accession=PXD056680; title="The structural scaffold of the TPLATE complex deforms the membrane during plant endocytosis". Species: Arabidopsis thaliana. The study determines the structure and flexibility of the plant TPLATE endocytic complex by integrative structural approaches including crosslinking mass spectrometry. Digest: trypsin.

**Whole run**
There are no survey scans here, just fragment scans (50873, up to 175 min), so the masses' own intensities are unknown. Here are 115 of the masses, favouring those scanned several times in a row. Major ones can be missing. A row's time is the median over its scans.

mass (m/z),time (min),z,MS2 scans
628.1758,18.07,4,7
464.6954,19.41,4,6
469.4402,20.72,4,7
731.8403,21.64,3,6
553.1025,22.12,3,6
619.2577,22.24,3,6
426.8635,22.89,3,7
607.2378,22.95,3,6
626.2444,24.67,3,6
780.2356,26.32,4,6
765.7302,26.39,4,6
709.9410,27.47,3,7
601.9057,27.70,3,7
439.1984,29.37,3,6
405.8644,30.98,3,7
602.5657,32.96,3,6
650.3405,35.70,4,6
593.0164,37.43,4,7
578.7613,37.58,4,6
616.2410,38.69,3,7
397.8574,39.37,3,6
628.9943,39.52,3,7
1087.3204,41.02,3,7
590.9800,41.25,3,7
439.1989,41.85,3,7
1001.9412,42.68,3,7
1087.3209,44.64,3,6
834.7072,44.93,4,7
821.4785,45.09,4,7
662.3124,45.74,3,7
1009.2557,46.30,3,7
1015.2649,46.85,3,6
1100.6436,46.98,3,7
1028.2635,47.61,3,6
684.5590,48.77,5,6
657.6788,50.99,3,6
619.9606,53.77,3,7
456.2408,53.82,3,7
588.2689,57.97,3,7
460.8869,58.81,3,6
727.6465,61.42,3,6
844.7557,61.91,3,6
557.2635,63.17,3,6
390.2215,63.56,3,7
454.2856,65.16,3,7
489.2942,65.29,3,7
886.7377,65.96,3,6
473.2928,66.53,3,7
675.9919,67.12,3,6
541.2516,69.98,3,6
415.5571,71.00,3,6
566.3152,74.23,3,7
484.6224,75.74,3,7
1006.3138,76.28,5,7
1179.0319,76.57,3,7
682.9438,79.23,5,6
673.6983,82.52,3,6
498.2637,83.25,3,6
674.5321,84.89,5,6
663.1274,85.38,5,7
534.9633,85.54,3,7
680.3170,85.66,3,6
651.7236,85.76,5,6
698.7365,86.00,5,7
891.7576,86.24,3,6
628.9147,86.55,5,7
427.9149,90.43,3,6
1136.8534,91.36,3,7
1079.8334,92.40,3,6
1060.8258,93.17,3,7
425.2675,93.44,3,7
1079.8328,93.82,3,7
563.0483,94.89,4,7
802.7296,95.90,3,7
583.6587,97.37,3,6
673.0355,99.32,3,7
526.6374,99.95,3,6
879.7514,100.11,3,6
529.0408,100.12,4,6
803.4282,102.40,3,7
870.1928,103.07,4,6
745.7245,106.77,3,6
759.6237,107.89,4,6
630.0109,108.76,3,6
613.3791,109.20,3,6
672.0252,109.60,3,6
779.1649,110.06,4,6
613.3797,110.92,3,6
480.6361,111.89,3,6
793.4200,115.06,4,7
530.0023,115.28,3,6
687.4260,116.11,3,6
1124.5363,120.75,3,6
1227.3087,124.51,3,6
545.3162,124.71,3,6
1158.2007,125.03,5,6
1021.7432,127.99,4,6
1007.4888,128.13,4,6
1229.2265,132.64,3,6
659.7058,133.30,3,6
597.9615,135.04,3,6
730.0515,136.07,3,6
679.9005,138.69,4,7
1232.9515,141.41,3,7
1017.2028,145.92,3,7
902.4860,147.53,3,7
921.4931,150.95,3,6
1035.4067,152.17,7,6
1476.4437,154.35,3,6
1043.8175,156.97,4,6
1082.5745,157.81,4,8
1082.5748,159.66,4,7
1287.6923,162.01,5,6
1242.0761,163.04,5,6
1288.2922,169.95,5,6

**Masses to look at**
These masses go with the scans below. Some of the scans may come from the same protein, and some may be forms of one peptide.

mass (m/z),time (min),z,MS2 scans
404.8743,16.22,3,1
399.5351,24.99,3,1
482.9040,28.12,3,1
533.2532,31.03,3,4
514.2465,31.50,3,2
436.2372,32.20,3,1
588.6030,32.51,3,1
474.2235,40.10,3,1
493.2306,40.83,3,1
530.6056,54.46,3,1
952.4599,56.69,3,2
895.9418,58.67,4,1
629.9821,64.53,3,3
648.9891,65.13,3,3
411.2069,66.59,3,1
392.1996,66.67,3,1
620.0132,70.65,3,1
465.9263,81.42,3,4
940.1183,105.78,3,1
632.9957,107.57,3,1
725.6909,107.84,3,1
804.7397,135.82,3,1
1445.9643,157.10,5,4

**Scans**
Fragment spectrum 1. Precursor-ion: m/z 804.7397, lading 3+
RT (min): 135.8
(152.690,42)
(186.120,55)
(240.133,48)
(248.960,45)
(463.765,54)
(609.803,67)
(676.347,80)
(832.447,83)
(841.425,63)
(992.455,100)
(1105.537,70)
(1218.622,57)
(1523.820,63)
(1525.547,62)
Putative peptide: LPSESVVEFFTALC(cam)GVSAEELK
Match confidence: 60%
Annotation: y9 = 992.46, y8 = 832.45, y6 = 676.35, y10 = 1105.54, b8 = 841.43, b11-H2O = 1218.62, y3-H2O++ = 186.12

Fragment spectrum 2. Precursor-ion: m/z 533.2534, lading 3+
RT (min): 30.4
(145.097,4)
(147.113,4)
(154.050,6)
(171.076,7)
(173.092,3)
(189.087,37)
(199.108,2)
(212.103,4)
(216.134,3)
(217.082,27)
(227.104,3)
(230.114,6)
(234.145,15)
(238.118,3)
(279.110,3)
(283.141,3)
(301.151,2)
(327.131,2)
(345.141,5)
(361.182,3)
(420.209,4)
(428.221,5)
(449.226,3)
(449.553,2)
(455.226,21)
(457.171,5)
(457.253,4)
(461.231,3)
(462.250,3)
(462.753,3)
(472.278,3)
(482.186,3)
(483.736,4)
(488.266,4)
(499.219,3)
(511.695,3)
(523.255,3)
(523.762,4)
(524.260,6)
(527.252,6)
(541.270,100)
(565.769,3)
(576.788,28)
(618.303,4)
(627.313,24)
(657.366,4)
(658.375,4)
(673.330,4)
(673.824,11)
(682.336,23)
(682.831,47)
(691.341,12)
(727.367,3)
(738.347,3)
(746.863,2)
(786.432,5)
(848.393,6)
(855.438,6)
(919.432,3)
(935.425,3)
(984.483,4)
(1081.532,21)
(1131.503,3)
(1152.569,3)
Putative peptide: SEQTAPEQH(cam)IGESK
Match confidence: 65%
Also possible: SEQTAPEQHIGE(cam)SK (prob. 10%)
Positional isomers that this scan does not fully resolve.
Annotation for the first candidate: y9++ = 541.27, y12-NH3++ = 682.83, a2 = 189.09, y10++ = 576.79, b2 = 217.08, y11++ = 627.31, y12-H2O++ = 682.34, y9 = 1081.53, y2 = 234.15, y12++ = 691.34, precursor-H2O+++ = 527.25, y7 = 855.44, internal QT = 230.11, y7++ = 428.22, b3 = 345.14, y8 = 984.48, y1 = 147.11, internal QT-H2O = 212.10, y11-H2O++ = 618.30, y4 = 420.21, y8-H2O++ = 483.74, internal QTA-H2O = 283.14, y10 = 1152.57, y12+++ = 461.23, y3-H2O++ = 173.09, b5-H2O = 499.22, y6 = 727.37, internal PE = 227.10, y2-H2O = 216.13, y13-H2O++ = 746.86, internal QTA = 301.15, internal PE-CO = 199.11, b3-H2O = 327.13

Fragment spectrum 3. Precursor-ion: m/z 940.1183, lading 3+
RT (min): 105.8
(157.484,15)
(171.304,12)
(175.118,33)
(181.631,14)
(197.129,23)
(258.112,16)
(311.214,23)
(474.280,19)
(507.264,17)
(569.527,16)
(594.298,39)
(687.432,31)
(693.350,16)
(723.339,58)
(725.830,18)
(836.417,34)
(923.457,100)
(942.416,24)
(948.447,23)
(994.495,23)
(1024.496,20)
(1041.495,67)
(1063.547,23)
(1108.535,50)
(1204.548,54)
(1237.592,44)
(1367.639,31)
Putative peptide: YLQLHGDDVYYTLENASLESGFQR
Match confidence: 99%
Annotation: y8 = 923.46, b9 = 1041.50, y6 = 723.34, b10 = 1204.55, y10 = 1108.54, y11 = 1237.59, y5 = 594.30, y7 = 836.42, y1 = 175.12, b11 = 1367.64, b8 = 942.42, b16++ = 948.45, y9 = 994.50, b12-H2O++ = 725.83, y4 = 507.26

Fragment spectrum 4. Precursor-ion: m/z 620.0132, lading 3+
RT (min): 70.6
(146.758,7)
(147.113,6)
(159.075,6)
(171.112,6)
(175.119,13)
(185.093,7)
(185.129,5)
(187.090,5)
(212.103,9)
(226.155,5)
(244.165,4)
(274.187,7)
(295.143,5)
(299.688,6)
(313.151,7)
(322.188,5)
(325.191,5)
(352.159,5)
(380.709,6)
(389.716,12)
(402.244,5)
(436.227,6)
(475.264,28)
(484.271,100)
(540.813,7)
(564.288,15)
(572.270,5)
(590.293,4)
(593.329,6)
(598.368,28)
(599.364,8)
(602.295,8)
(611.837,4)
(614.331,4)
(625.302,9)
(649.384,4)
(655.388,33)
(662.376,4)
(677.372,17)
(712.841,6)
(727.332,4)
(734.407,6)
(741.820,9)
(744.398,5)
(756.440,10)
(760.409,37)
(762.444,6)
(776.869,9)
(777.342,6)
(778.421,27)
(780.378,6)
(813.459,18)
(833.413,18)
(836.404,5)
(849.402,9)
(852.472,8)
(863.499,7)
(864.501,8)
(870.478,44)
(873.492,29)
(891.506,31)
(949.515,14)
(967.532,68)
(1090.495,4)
Putative peptide: ALHNQITLPGGTGPVQVR
Match confidence: 99%
Annotation: y10++ = 484.27, y10 = 967.53, y9 = 870.48, b7-H2O = 760.41, y6 = 655.39, b8 = 891.51, b8-H2O = 873.49, y5 = 598.37, y10-H2O++ = 475.26, b7 = 778.42, y8 = 813.46, b6 = 677.37, b5 = 564.29, y10-H2O = 949.52, y1 = 175.12, b7++ = 389.72, y7 = 756.44, internal PGG = 212.10, y9-H2O = 852.47, y11++ = 540.81, y2 = 274.19, internal PGGT = 313.15, b4 = 436.23, b12-H2O++ = 593.33, b7-H2O++ = 380.71, internal GT = 159.08, y5++ = 299.69, b3 = 322.19, y3 = 402.24, b2 = 185.13

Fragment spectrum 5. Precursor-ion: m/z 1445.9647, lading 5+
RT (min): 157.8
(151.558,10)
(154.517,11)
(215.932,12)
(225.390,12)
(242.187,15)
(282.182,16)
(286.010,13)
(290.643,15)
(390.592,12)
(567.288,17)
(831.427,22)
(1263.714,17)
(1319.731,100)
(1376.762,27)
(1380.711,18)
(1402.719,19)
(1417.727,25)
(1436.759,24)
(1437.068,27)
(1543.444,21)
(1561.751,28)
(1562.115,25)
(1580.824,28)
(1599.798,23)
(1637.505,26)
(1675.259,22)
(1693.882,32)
Putative peptide: no peptide assigned

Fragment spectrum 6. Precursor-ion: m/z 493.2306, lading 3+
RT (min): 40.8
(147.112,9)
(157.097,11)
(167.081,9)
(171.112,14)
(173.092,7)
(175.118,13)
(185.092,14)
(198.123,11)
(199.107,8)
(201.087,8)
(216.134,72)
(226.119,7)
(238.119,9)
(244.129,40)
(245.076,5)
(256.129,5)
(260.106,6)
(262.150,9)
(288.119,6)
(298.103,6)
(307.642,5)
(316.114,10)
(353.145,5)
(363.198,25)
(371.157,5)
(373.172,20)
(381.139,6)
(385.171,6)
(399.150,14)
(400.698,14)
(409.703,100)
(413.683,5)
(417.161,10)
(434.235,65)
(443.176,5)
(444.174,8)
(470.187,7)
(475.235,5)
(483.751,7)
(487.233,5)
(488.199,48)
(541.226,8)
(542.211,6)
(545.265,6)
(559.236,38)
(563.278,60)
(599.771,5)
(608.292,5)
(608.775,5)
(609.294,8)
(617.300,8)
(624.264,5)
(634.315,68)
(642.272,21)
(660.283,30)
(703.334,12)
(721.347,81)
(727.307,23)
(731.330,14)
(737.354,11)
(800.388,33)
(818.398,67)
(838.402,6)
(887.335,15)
Putative peptide: (cam)-SVEDATPSAEATSR
Match confidence: 70%
Annotation: y8++ = 409.70, y7 = 721.35, a2 = 216.13, y6 = 634.32, y8 = 818.40, y4 = 434.24, y5 = 563.28, b4 = 488.20, b2 = 244.13, b5 = 559.24, y8-H2O = 800.39, b6 = 660.28, y3 = 363.20, b6-H2O = 642.27, b3 = 373.17, y8-H2O++ = 400.70, internal TP-CO = 171.11, internal PS = 185.09, y1 = 175.12, y7-H2O = 703.33, internal PS-CO = 157.10, internal EDAT = 417.16, internal EDA = 316.11, y2 = 262.15, internal PSA-H2O = 238.12, internal PS-H2O = 167.08, internal AE = 201.09, b5-H2O = 541.23, internal TP = 199.11, internal AT = 173.09, b2-H2O = 226.12, b4-H2O = 470.19, internal DAT = 288.12, y5-H2O = 545.27, internal EDA-H2O = 298.10, internal DATP = 385.17, y12-H2O++ = 608.78, internal ED = 245.08, internal PSA = 256.13

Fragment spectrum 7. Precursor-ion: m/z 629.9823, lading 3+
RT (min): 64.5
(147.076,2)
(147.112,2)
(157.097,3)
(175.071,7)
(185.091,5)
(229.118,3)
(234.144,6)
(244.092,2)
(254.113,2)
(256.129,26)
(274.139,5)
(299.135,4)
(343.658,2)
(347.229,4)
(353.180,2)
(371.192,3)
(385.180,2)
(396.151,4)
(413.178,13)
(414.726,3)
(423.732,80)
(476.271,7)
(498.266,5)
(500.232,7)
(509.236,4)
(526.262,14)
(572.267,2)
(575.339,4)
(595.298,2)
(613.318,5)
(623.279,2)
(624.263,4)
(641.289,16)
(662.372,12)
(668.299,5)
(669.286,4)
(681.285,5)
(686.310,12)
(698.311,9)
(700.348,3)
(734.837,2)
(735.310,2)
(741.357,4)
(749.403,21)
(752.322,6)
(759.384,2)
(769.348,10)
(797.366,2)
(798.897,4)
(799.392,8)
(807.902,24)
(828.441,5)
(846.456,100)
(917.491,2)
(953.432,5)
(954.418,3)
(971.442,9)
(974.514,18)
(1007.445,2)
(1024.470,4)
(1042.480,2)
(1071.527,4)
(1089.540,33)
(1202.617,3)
Putative peptide: SSVPSNNIDGAPSSVELSK
Match confidence: 99%
Annotation: y8 = 846.46, y8++ = 423.73, y11 = 1089.54, b3-H2O = 256.13, y16++ = 807.90, y7 = 749.40, y10 = 974.51, internal PSNNID = 641.29, internal PSNNI = 526.26, internal PSNN = 413.18, y6 = 662.37, b7 = 686.31, b10 = 971.44, b8 = 799.39, b2 = 175.07, internal PSSVE = 500.23, y4 = 476.27, y2 = 234.14, internal PSSVEL = 613.32, b3 = 274.14, y8-H2O = 828.44, b10-H2O = 953.43, internal PS = 185.09, b7-H2O = 668.30, b7-NH3 = 669.29, b11-H2O = 1024.47, y3 = 347.23, y16-H2O++ = 798.90, internal PSN = 299.14, y5 = 575.34, y11-H2O = 1071.53, internal PS-CO = 157.10, b10-NH3 = 954.42, y12 = 1202.62, b4 = 371.19, y8-H2O++ = 414.73, internal ID = 229.12, b11 = 1042.48, y9 = 917.49, y1 = 147.11, b4-H2O = 353.18, a2 = 147.08, b6 = 572.27, internal DGA = 244.09

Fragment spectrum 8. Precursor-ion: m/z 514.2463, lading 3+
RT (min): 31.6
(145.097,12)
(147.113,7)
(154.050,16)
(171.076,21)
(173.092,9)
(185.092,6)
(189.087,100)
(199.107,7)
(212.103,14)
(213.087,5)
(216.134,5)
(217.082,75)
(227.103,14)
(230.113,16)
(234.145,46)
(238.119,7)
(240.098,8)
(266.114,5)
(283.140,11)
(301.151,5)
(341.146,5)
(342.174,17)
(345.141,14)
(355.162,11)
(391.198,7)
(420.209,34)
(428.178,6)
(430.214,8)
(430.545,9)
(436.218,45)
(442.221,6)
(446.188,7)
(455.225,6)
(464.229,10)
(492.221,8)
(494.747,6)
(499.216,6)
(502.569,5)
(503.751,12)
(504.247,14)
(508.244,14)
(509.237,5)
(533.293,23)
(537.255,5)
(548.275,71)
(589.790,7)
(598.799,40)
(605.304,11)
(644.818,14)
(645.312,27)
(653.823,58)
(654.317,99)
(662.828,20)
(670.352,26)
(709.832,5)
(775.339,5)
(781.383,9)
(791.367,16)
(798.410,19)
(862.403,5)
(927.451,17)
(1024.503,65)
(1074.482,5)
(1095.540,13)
Putative peptide: SEQTAPEQHIGESK
Match confidence: 99%
Annotation: a2 = 189.09, y12-NH3++ = 654.32, b2 = 217.08, y10++ = 548.28, y9 = 1024.50, y12-H2O++ = 653.82, y2 = 234.15, y11++ = 598.80, y4 = 420.21, y6 = 670.35, y5 = 533.29, y12++ = 662.83, y7 = 798.41, y8 = 927.45, internal QT = 230.11, y9-NH3++ = 504.25, internal PE = 227.10, b3 = 345.14, precursor-H2O+++ = 508.24, internal QT-H2O = 212.10, y10 = 1095.54, y9-H2O++ = 503.75, internal PEQ = 355.16, internal PEQHI = 605.30, internal QTA-H2O = 283.14, y8++ = 464.23, y7-NH3 = 781.38, y3-H2O++ = 173.09, internal PEQH = 492.22, y1 = 147.11, y7-NH3++ = 391.20, internal PE-CO = 199.11, y11-H2O++ = 589.79, b4 = 446.19, b5-H2O = 499.22, b4-H2O = 428.18, y12+++ = 442.22, y8-H2O++ = 455.23, y2-H2O = 216.13, internal QTA = 301.15

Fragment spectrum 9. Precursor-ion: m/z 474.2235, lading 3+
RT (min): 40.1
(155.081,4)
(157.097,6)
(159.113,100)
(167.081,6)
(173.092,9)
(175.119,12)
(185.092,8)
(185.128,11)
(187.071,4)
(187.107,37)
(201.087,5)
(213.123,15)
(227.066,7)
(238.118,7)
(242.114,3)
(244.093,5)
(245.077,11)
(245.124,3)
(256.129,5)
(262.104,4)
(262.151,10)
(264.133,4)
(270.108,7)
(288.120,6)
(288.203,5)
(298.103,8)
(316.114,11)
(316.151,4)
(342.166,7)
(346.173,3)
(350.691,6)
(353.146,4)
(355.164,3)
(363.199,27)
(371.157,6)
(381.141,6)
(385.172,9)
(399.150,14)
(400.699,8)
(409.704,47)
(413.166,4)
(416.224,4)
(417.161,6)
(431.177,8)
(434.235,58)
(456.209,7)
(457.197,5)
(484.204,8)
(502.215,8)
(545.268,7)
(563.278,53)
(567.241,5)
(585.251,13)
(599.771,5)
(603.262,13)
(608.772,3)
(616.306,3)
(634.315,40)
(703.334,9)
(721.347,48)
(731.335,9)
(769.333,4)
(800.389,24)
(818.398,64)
Putative peptide: SVEDATPSAEATSR
Match confidence: 99%
Annotation: a2 = 159.11, y8 = 818.40, y4 = 434.24, y5 = 563.28, y7 = 721.35, y8++ = 409.70, y6 = 634.32, b2 = 187.11, y3 = 363.20, y8-H2O = 800.39, b6 = 603.26, b6-H2O = 585.25, y1 = 175.12, internal EDA = 316.11, internal ED = 245.08, y2 = 262.15, internal AT = 173.09, y7-H2O = 703.33, internal DATP = 385.17, internal EDA-H2O = 298.10, b5 = 502.22, b4 = 431.18, internal PS = 185.09, b5-H2O = 484.20, y8-H2O++ = 400.70, internal PSAEA = 456.21, internal ED-H2O = 227.07, internal DAT-H2O = 270.11, y5-H2O = 545.27, internal PSA-H2O = 238.12, internal PS-CO = 157.10, internal EDAT = 417.16, internal DAT = 288.12, internal PS-H2O = 167.08, internal AE = 201.09, internal PSA = 256.13, internal AT-H2O = 155.08, y4-H2O = 416.22, internal DA = 187.07, b3 = 316.15, b8-H2O = 769.33, b4-H2O = 413.17, y2-NH3 = 245.12, y6-H2O = 616.31, y3-NH3 = 346.17, y12-H2O++ = 608.77

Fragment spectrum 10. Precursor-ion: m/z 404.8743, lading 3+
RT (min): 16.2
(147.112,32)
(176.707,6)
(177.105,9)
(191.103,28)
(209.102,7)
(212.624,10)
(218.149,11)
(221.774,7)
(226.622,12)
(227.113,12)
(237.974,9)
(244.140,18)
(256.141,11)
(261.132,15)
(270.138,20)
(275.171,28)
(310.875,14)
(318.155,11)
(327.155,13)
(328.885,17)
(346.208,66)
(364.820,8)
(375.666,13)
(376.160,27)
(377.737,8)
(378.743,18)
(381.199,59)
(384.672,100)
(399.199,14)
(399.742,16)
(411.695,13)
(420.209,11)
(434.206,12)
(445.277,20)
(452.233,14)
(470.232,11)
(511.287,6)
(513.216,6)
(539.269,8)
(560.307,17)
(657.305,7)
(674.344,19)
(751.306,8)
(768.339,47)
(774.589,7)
Putative peptide: SRHASNDVAGAK
Match confidence: 99%
Annotation: b7++ = 384.67, y4 = 346.21, b3 = 381.20, b7 = 768.34, y1 = 147.11, y3 = 275.17, b3++ = 191.10, b7-NH3++ = 376.16, y5 = 445.28, b5++ = 270.14, y7 = 674.34, b2 = 244.14, y6 = 560.31, b5-H2O++ = 261.13, b4 = 452.23, precursor-NH3+++ = 399.20, b7-H2O++ = 375.67, b6++ = 327.16, b2-NH3 = 227.11, b4++ = 226.62, b8++ = 434.21, b6-H2O++ = 318.16, y2 = 218.15, b5 = 539.27, b7-NH3 = 751.31, internal HA = 209.10

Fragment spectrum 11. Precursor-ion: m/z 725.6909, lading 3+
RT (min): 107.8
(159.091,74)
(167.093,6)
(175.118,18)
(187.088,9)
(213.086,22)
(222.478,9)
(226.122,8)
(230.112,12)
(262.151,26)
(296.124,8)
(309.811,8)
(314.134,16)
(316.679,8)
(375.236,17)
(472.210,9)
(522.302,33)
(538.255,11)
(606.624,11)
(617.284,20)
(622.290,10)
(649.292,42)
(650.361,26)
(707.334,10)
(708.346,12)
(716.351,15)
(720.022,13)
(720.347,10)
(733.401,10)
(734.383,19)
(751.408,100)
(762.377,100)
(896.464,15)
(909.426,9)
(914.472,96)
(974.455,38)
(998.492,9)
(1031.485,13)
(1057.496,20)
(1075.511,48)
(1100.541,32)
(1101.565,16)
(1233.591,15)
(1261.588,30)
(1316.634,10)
Putative peptide: SRFEELPDTWYTQFISR
Match confidence: 99%
Annotation: y6 = 751.41, b6 = 762.38, y7 = 914.47, Imm-W = 159.09, b9 = 1075.51, b5 = 649.29, b8 = 974.46, y4 = 522.30, y8 = 1100.54, b10 = 1261.59, y5 = 650.36, y2 = 262.15, internal PD = 213.09, b9-H2O = 1057.50, y6-NH3 = 734.38, y1 = 175.12, y3 = 375.24, internal PDT = 314.13, y7-H2O = 896.46, a10 = 1233.59, internal TQ = 230.11, b9++ = 538.26, b10-H2O++ = 622.29, y6-H2O = 733.40, y10 = 1316.63, y5-H2O++ = 316.68, internal PDT-H2O = 296.12

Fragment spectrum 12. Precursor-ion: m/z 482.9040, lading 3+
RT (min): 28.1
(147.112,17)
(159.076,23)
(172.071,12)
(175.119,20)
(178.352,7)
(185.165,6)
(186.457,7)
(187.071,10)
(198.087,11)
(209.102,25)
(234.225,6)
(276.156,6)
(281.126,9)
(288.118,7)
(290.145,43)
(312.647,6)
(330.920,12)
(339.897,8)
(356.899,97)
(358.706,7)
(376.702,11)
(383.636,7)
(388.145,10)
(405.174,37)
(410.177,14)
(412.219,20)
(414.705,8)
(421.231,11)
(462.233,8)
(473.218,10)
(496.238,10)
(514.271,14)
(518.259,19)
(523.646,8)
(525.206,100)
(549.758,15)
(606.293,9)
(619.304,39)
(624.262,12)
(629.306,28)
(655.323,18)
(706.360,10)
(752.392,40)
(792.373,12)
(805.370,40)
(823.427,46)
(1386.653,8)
Putative peptide: HASNDVAGAKN(deam)SFK
Match confidence: 95%
Annotation: b5 = 525.21, y8 = 823.43, b9-H2O = 805.37, y7 = 752.39, b2 = 209.10, y8++ = 412.22, y13++ = 655.32, y1 = 147.11, b4 = 410.18, b6 = 624.26, y7++ = 376.70, y4 = 496.24, internal ASND = 388.15

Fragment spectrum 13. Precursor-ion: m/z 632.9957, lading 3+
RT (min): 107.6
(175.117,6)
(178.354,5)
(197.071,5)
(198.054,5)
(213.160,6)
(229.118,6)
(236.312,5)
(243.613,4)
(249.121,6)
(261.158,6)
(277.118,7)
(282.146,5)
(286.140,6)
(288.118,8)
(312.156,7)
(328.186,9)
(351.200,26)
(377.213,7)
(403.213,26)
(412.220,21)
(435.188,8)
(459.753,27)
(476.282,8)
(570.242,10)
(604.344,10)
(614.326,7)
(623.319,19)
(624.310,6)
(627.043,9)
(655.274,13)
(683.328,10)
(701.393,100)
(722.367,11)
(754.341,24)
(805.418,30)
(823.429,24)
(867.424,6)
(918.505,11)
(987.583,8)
Putative peptide: (cam)-TEFYGVLDTLPQVTTR
Match confidence: 65%
Also possible: TE(cam)FYGVLDTLPQVTTR (prob. 10%)
Positional isomers that this scan does not fully resolve.
Annotation for the first candidate: y6 = 701.39, y6++ = 351.20, b6 = 754.34, b5 = 655.27, y5 = 604.34, internal VLD = 328.19, b3 = 435.19, y4 = 476.28, b2 = 288.12, y3 = 377.21, internal EF = 277.12, b7 = 867.42, internal LD = 229.12, internal EF-CO = 249.12, internal VL = 213.16, y1 = 175.12

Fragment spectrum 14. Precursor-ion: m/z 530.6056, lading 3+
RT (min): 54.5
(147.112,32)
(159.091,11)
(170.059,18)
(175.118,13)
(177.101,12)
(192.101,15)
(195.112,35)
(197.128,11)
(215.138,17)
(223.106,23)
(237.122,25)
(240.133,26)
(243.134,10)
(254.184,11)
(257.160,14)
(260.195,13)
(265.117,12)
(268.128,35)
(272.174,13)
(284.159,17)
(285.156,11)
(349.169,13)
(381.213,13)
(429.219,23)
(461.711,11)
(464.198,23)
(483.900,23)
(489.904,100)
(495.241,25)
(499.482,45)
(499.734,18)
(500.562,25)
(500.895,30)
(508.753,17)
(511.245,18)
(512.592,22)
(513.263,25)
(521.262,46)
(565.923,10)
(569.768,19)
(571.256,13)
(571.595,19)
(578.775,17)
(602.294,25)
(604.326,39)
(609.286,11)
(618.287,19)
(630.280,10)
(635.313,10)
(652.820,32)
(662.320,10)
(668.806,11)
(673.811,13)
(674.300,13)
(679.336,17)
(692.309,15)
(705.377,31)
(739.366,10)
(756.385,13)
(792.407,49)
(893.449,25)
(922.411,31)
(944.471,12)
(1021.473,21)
Putative peptide: (cam)-QVIDPSTSTSQEIK
Match confidence: 65%
Annotation: y7 = 792.41, y5 = 604.33, b2-NH3 = 268.13, y1 = 147.11, y6 = 705.38, y8 = 893.45, b4 = 513.26, b6-H2O = 679.34, a2 = 257.16, b3-NH3 = 381.21, y2 = 260.20, b2 = 285.16

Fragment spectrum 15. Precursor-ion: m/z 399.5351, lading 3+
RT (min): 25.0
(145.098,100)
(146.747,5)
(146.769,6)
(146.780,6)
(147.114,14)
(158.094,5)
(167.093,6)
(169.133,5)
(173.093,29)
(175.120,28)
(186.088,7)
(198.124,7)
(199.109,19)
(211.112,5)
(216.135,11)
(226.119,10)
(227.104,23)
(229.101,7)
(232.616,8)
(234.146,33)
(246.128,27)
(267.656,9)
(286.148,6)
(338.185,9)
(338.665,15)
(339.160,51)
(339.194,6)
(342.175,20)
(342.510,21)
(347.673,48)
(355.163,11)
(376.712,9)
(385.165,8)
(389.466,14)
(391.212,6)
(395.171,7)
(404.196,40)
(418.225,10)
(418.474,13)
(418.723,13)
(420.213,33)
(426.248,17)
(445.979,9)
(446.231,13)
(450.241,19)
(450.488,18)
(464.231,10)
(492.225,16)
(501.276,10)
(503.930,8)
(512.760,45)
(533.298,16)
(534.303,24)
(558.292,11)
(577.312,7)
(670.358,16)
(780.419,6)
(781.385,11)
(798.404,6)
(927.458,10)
Against scan 8, this peptide measures about 344.13 Da lighter. Recurring here: that scan's y1, y2, y4, y5, y6, y7, y8 and y8++.
Putative peptide: TAPEQHIGESK
Match confidence: 99%
Annotation: a2 = 145.10, y9++ = 512.76, y4 = 420.21, y2 = 234.15, b2 = 173.09, y9+++ isotope = 342.51, y9+++ = 342.18, internal PEQH = 492.23, y5 = 533.30, y6 = 670.36, y1 = 147.11, y2-H2O = 216.14, internal PEQ = 355.16, y7-NH3 = 781.39, y8 = 927.46, y8++ = 464.23, internal EQH = 395.17, y7 = 798.40

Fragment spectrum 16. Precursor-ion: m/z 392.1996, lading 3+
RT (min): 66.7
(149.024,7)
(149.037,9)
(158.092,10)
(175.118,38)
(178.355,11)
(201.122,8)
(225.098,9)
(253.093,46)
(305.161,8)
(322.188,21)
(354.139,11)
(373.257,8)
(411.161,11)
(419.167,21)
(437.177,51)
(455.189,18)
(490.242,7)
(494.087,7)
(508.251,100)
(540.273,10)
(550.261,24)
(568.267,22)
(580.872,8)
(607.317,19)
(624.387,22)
Putative peptide: DHTTLVDAFR
Match confidence: 99%
Annotation: y4 = 508.25, b4-H2O = 437.18, b2 = 253.09, y1 = 175.12, b5-H2O = 550.26, b5 = 568.27, y2 = 322.19, y5 = 607.32, b4 = 455.19, b3 = 354.14, y1-NH3 = 158.09, a5 = 540.27, a2 = 225.10, y2-NH3 = 305.16, y4-H2O = 490.24

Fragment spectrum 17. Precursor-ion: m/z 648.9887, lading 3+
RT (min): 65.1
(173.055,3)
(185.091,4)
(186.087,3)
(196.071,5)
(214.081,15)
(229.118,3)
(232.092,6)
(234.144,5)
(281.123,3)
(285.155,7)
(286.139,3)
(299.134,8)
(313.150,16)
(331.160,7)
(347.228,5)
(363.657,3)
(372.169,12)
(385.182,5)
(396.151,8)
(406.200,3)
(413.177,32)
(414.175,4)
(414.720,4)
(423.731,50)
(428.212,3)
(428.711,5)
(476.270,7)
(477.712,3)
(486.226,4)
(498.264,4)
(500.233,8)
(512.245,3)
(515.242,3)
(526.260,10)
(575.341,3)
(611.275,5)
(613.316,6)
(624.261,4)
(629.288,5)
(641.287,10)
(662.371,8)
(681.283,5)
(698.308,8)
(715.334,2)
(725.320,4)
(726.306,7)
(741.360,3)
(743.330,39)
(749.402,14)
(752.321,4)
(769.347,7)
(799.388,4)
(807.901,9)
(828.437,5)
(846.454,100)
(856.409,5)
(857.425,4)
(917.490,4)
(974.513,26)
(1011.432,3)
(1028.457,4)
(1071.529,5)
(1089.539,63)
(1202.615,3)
Against scan 7, this peptide measures about 57.02 Da heavier. The peaks in common include scan 7's y7, y8, y8++, y9, y10, y11, y12 and y16++. Moved by the same mass: scan 7's b2 to 232.09, b3 to 331.16, b4 to 428.21, b6 to 629.29, b7 to 743.33.
Putative peptide: (cam)-SSVPSNNIDGAPSSVELSK
Match confidence: 70%
Annotation: y8 = 846.45, y11 = 1089.54, y8++ = 423.73, b7 = 743.33, internal PSNN = 413.18, y10 = 974.51, b3-H2O = 313.15, b2-H2O = 214.08, y7 = 749.40, internal PSNNID = 641.29, internal PSNNI = 526.26, y16++ = 807.90, y6 = 662.37, internal PSN = 299.13, internal PSSVE = 500.23, y4 = 476.27, b3 = 331.16, b7-NH3 = 726.31, internal PSSVEL = 613.32, b2 = 232.09, b8 = 856.41, y11-H2O = 1071.53, b6 = 629.29, y8-H2O = 828.44, y2 = 234.14, y3 = 347.23, b6-H2O = 611.28, y9 = 917.49, b7-H2O = 725.32, y16-NH3++ = 799.39, internal PS = 185.09, y17++ = 857.43, y8-H2O++ = 414.72, b10 = 1028.46, internal PSN-H2O = 281.12, internal IDG = 286.14, y5 = 575.34, internal ID = 229.12, internal DG = 173.06, b4 = 428.21, b5 = 515.24, y12 = 1202.62, b10-NH3 = 1011.43, a7 = 715.33

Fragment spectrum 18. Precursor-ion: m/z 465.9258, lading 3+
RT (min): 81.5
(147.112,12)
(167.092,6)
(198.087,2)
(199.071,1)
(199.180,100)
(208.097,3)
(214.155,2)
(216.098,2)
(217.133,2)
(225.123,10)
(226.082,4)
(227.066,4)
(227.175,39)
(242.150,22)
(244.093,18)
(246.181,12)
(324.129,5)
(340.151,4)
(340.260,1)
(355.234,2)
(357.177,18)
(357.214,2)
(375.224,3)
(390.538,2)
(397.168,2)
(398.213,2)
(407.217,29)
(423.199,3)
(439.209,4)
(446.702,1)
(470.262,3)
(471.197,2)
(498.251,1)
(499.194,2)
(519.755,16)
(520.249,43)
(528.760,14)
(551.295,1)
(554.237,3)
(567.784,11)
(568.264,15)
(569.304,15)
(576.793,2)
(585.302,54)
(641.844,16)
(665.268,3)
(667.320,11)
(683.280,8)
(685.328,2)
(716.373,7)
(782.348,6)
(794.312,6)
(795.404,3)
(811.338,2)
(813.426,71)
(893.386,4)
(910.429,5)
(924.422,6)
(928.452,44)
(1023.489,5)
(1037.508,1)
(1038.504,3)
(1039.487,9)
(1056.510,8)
Putative peptide: LLLQDPFH(cam)EVK
Match confidence: 90%
Annotation: a2 = 199.18, y6 = 813.43, y9++ = 585.30, y7 = 928.45, y8-NH3++ = 520.25, b2 = 227.18, y6++ = 407.22, internal LQ = 242.15, internal QD = 244.09, internal LQD = 357.18, y8-H2O++ = 519.76, y10++ = 641.84, y4 = 569.30, y8++ = 528.76, y2 = 246.18, y1 = 147.11, internal PFH(cam)EV = 667.32, y8-NH3 = 1039.49, y8 = 1056.51, y5 = 716.37, internal H(cam)E = 324.13, internal PFH(cam) = 439.21, y3 = 375.22, y8-H2O = 1038.50, internal DPFH(cam) = 554.24, internal H(cam)EV = 423.20, internal LLQD = 470.26, internal LQ-CO = 214.16, y3-H2O = 357.21, internal LLQ = 355.23, internal QD-CO = 216.10, y9-NH3++ = 576.79, y9+++ = 390.54, y6-H2O++ = 398.21, internal FH(cam)E = 471.20, y4-H2O = 551.30, b3 = 340.26

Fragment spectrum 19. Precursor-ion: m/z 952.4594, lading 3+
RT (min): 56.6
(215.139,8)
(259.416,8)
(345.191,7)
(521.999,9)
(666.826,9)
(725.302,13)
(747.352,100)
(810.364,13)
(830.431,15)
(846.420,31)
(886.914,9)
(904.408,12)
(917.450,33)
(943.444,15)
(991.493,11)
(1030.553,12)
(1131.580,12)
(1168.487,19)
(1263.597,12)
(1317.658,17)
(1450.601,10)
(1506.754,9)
Putative peptide: PVVNHNTTQGSGASSTGETLAVPTEASDK
Match confidence: 90%
Annotation: y7 = 747.35, y9 = 917.45, y8 = 846.42, y13 = 1317.66, b13 = 1263.60, y10 = 1030.55, y11 = 1131.58, b19-H2O++ = 904.41, b9 = 991.49, b14-H2O++ = 666.83, internal TL = 215.14

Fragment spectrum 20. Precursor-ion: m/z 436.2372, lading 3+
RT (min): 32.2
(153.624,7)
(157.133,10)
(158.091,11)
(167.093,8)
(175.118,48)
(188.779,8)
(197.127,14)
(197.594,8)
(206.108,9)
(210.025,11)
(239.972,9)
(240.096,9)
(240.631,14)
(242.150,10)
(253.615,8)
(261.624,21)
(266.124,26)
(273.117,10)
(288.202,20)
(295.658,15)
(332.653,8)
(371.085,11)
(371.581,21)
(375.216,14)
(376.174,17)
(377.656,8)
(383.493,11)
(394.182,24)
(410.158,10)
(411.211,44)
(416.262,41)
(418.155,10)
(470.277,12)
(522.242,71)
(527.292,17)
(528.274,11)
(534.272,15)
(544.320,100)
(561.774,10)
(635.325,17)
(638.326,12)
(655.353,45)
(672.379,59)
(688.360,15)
Putative peptide: HQQQLQQQLR
Match confidence: 99%
Annotation: y4 = 544.32, b4 = 522.24, y5 = 672.38, y1 = 175.12, y5-NH3 = 655.35, y3 = 416.26, b2 = 266.12, b3 = 394.18, b4++ = 261.62, y2 = 288.20, b5 = 635.33, b3-H2O = 376.17, y4-NH3 = 527.29, y1-NH3 = 158.09, internal QL = 242.15, b3++ = 197.59

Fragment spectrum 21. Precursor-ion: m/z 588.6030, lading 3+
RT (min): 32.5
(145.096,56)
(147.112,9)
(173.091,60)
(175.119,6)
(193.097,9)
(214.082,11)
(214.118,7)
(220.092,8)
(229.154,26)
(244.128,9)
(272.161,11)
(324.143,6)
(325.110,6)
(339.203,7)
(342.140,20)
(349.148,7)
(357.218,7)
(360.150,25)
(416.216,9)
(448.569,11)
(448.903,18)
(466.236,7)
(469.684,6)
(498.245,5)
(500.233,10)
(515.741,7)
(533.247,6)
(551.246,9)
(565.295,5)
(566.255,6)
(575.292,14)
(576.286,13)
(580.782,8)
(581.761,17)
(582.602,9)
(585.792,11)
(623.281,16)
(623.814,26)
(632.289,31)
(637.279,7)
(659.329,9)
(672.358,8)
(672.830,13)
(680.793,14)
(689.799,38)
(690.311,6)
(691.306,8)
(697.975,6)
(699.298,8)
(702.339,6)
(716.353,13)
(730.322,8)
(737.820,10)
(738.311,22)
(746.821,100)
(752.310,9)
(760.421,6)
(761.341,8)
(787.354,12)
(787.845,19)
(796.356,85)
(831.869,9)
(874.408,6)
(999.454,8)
Putative peptide: TAVNDTYGSRPASSHSN
Match confidence: 99%
Annotation: y14++ = 746.82, y15++ = 796.36, b2 = 173.09, a2 = 145.10, y13++ = 689.80, y12++ = 632.29, y14-NH3++ = 738.31, y15-NH3++ = 787.85, y11++ = 581.76, y12-H2O++ = 623.28, y13-H2O++ = 680.79, y15-H2O++ = 787.35, b3 = 272.16, y4-NH3++ = 214.08, y14-H2O++ = 737.82, y10++ = 500.23, precursor-H2O+++ = 582.60, y16++ = 831.87, y10 = 999.45, y7 = 699.30, y2 = 220.09, internal VN = 214.12, b10++ = 533.25

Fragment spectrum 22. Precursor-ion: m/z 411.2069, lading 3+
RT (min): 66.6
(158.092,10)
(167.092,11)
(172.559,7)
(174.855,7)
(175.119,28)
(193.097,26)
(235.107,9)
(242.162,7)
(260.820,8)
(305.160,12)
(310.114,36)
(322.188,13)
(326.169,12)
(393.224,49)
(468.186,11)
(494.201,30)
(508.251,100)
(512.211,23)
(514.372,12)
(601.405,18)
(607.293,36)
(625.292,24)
Against scan 16, this peptide measures about 57.02 Da heavier. Shared peaks include scan 16's y1, y2 and y4. Shifted by that mass: scan 16's b2 to 310.11, b4 to 512.21, b5 to 625.29.
Putative peptide: (cam)-DHTTLVDAFR
Match confidence: 55%
Also possible: DH(cam)TTLVDAFR (prob. 20%)
Positional isomers that this scan does not fully resolve.
Annotation for the first candidate: y4 = 508.25, y3 = 393.22, b2 = 310.11, b4-H2O = 494.20, y1 = 175.12, b5 = 625.29, b4 = 512.21, y2 = 322.19, y2-NH3 = 305.16, y1-NH3 = 158.09

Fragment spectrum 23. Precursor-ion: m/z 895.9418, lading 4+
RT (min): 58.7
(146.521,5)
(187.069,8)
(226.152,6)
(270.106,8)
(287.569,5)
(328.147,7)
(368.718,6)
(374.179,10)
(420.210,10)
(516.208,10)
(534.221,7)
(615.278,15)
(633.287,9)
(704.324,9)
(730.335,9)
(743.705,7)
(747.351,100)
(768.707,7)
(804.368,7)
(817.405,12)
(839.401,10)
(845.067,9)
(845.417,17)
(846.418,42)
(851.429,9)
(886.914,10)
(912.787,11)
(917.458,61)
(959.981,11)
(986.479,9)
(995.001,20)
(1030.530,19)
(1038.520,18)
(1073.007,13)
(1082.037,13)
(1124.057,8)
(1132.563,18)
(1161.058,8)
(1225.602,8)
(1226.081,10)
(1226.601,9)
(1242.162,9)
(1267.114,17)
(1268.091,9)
Putative peptide: (cam)-EWKPKPVVNHNTTQGSGASSTGETLAVPTEASDK
Match confidence: 15%
Also possible: EWKPKPVVNH(cam)NTTQGSGASSTGETLAVPTEASDK (prob. 15%)
Positional isomers that this scan does not fully resolve.
Annotation for the first candidate: y7 = 747.35, y9 = 917.46, y8 = 846.42, b18++ = 995.00, y10 = 1030.53, b19++ = 1038.52, b21++ = 1132.56, b24-H2O++ = 1267.11, b20++ = 1082.04, b20-H2O++ = 1073.01, b23+++ = 817.41, y4 = 420.21, y7++ = 374.18, b18-NH3++ = 986.48, y7-NH3 = 730.34, b21-NH3++ = 1124.06, b1 = 187.07, b23++ = 1225.60, b22++ = 1161.06

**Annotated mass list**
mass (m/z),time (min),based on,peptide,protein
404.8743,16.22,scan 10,SRHASNDVAGAK,Flocculation protein (DUF1296) (Q0WUY5)
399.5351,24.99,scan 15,TAPEQHIGESK,Flocculation protein (DUF1296) (Q0WUY5)
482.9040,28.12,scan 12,HASNDVAGAKN(deam)SFK,Flocculation protein (DUF1296) (Q0WUY5)
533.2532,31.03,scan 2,SEQTAPEQH(cam)IGESK (uncertain),"Flocculation protein (DUF1296) (Q0WUY5), if the peptide is right"
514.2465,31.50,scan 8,SEQTAPEQHIGESK,Flocculation protein (DUF1296) (Q0WUY5)
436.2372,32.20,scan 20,HQQQLQQQLR,hypothetical protein (A0A7G2FJ62)
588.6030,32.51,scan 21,TAVNDTYGSRPASSHSN,Flocculation protein (DUF1296) (Q0WUY5)
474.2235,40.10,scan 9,SVEDATPSAEATSR,Flocculation protein (DUF1296) (Q0WUY5)
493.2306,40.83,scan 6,(cam)-SVEDATPSAEATSR (uncertain),"Flocculation protein (DUF1296) (Q0WUY5), if the peptide is right"
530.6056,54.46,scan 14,(cam)-QVIDPSTSTSQEIK (uncertain),"Flocculation protein (DUF1296) (Q0WUY5), if the peptide is right"
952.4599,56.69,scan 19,PVVNHNTTQGSGASSTGETLAVPTEASDK,Flocculation protein (DUF1296) (Q0WUY5)
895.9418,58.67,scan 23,(cam)-EWKPKPVVNHNTTQGSGASSTGETLAVPTEASDK (only a guess),"Flocculation protein (DUF1296) (Q0WUY5), if the peptide is right"
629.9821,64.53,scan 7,SSVPSNNIDGAPSSVELSK,Flocculation protein (DUF1296) (Q0WUY5)
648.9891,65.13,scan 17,(cam)-SSVPSNNIDGAPSSVELSK (uncertain),"Flocculation protein (DUF1296) (Q0WUY5), if the peptide is right"
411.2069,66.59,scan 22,(cam)-DHTTLVDAFR (uncertain),"At1g79990, if the peptide is right"
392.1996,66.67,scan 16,DHTTLVDAFR,At1g79990
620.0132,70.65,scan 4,ALHNQITLPGGTGPVQVR,FCA
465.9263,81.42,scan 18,LLLQDPFH(cam)EVK,Flocculation protein (DUF1296) (Q0WUY5)
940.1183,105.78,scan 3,YLQLHGDDVYYTLENASLESGFQR,hypothetical protein (A0A7G2FJ62)
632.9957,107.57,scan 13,(cam)-TEFYGVLDTLPQVTTR (uncertain),"hypothetical protein (A0A7G2FJ62), if the peptide is right"
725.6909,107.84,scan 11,SRFEELPDTWYTQFISR,hypothetical protein (A0A7G2FJ62)
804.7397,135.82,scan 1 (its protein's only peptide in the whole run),LPSESVVEFFTALC(cam)GVSAEELK (uncertain),"BIG5, if the peptide is right (rests on one peptide)"
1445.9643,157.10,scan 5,unassigned,-

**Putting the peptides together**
- Scans 3, 11 and 20: 3 peptides of hypothetical protein (AT9943_LOCUS23146, A0A7G2FJ62). These scans cover residues 110-133, 170-186 and 532-541 of its 614 residues. Scan 13 may belong here too.
- Scans 7, 8, 9, 10, 12, 15, 18, 19 and 21: 9 peptides of Flocculation protein (DUF1296) (At3g07660, Q0WUY5). These scans cover residues 52-62, 100-115, 181-199, 238-251, 262-278 and 312-354 of its 841 residues. Scans 2, 6, 14, 17 and 23 may belong here too.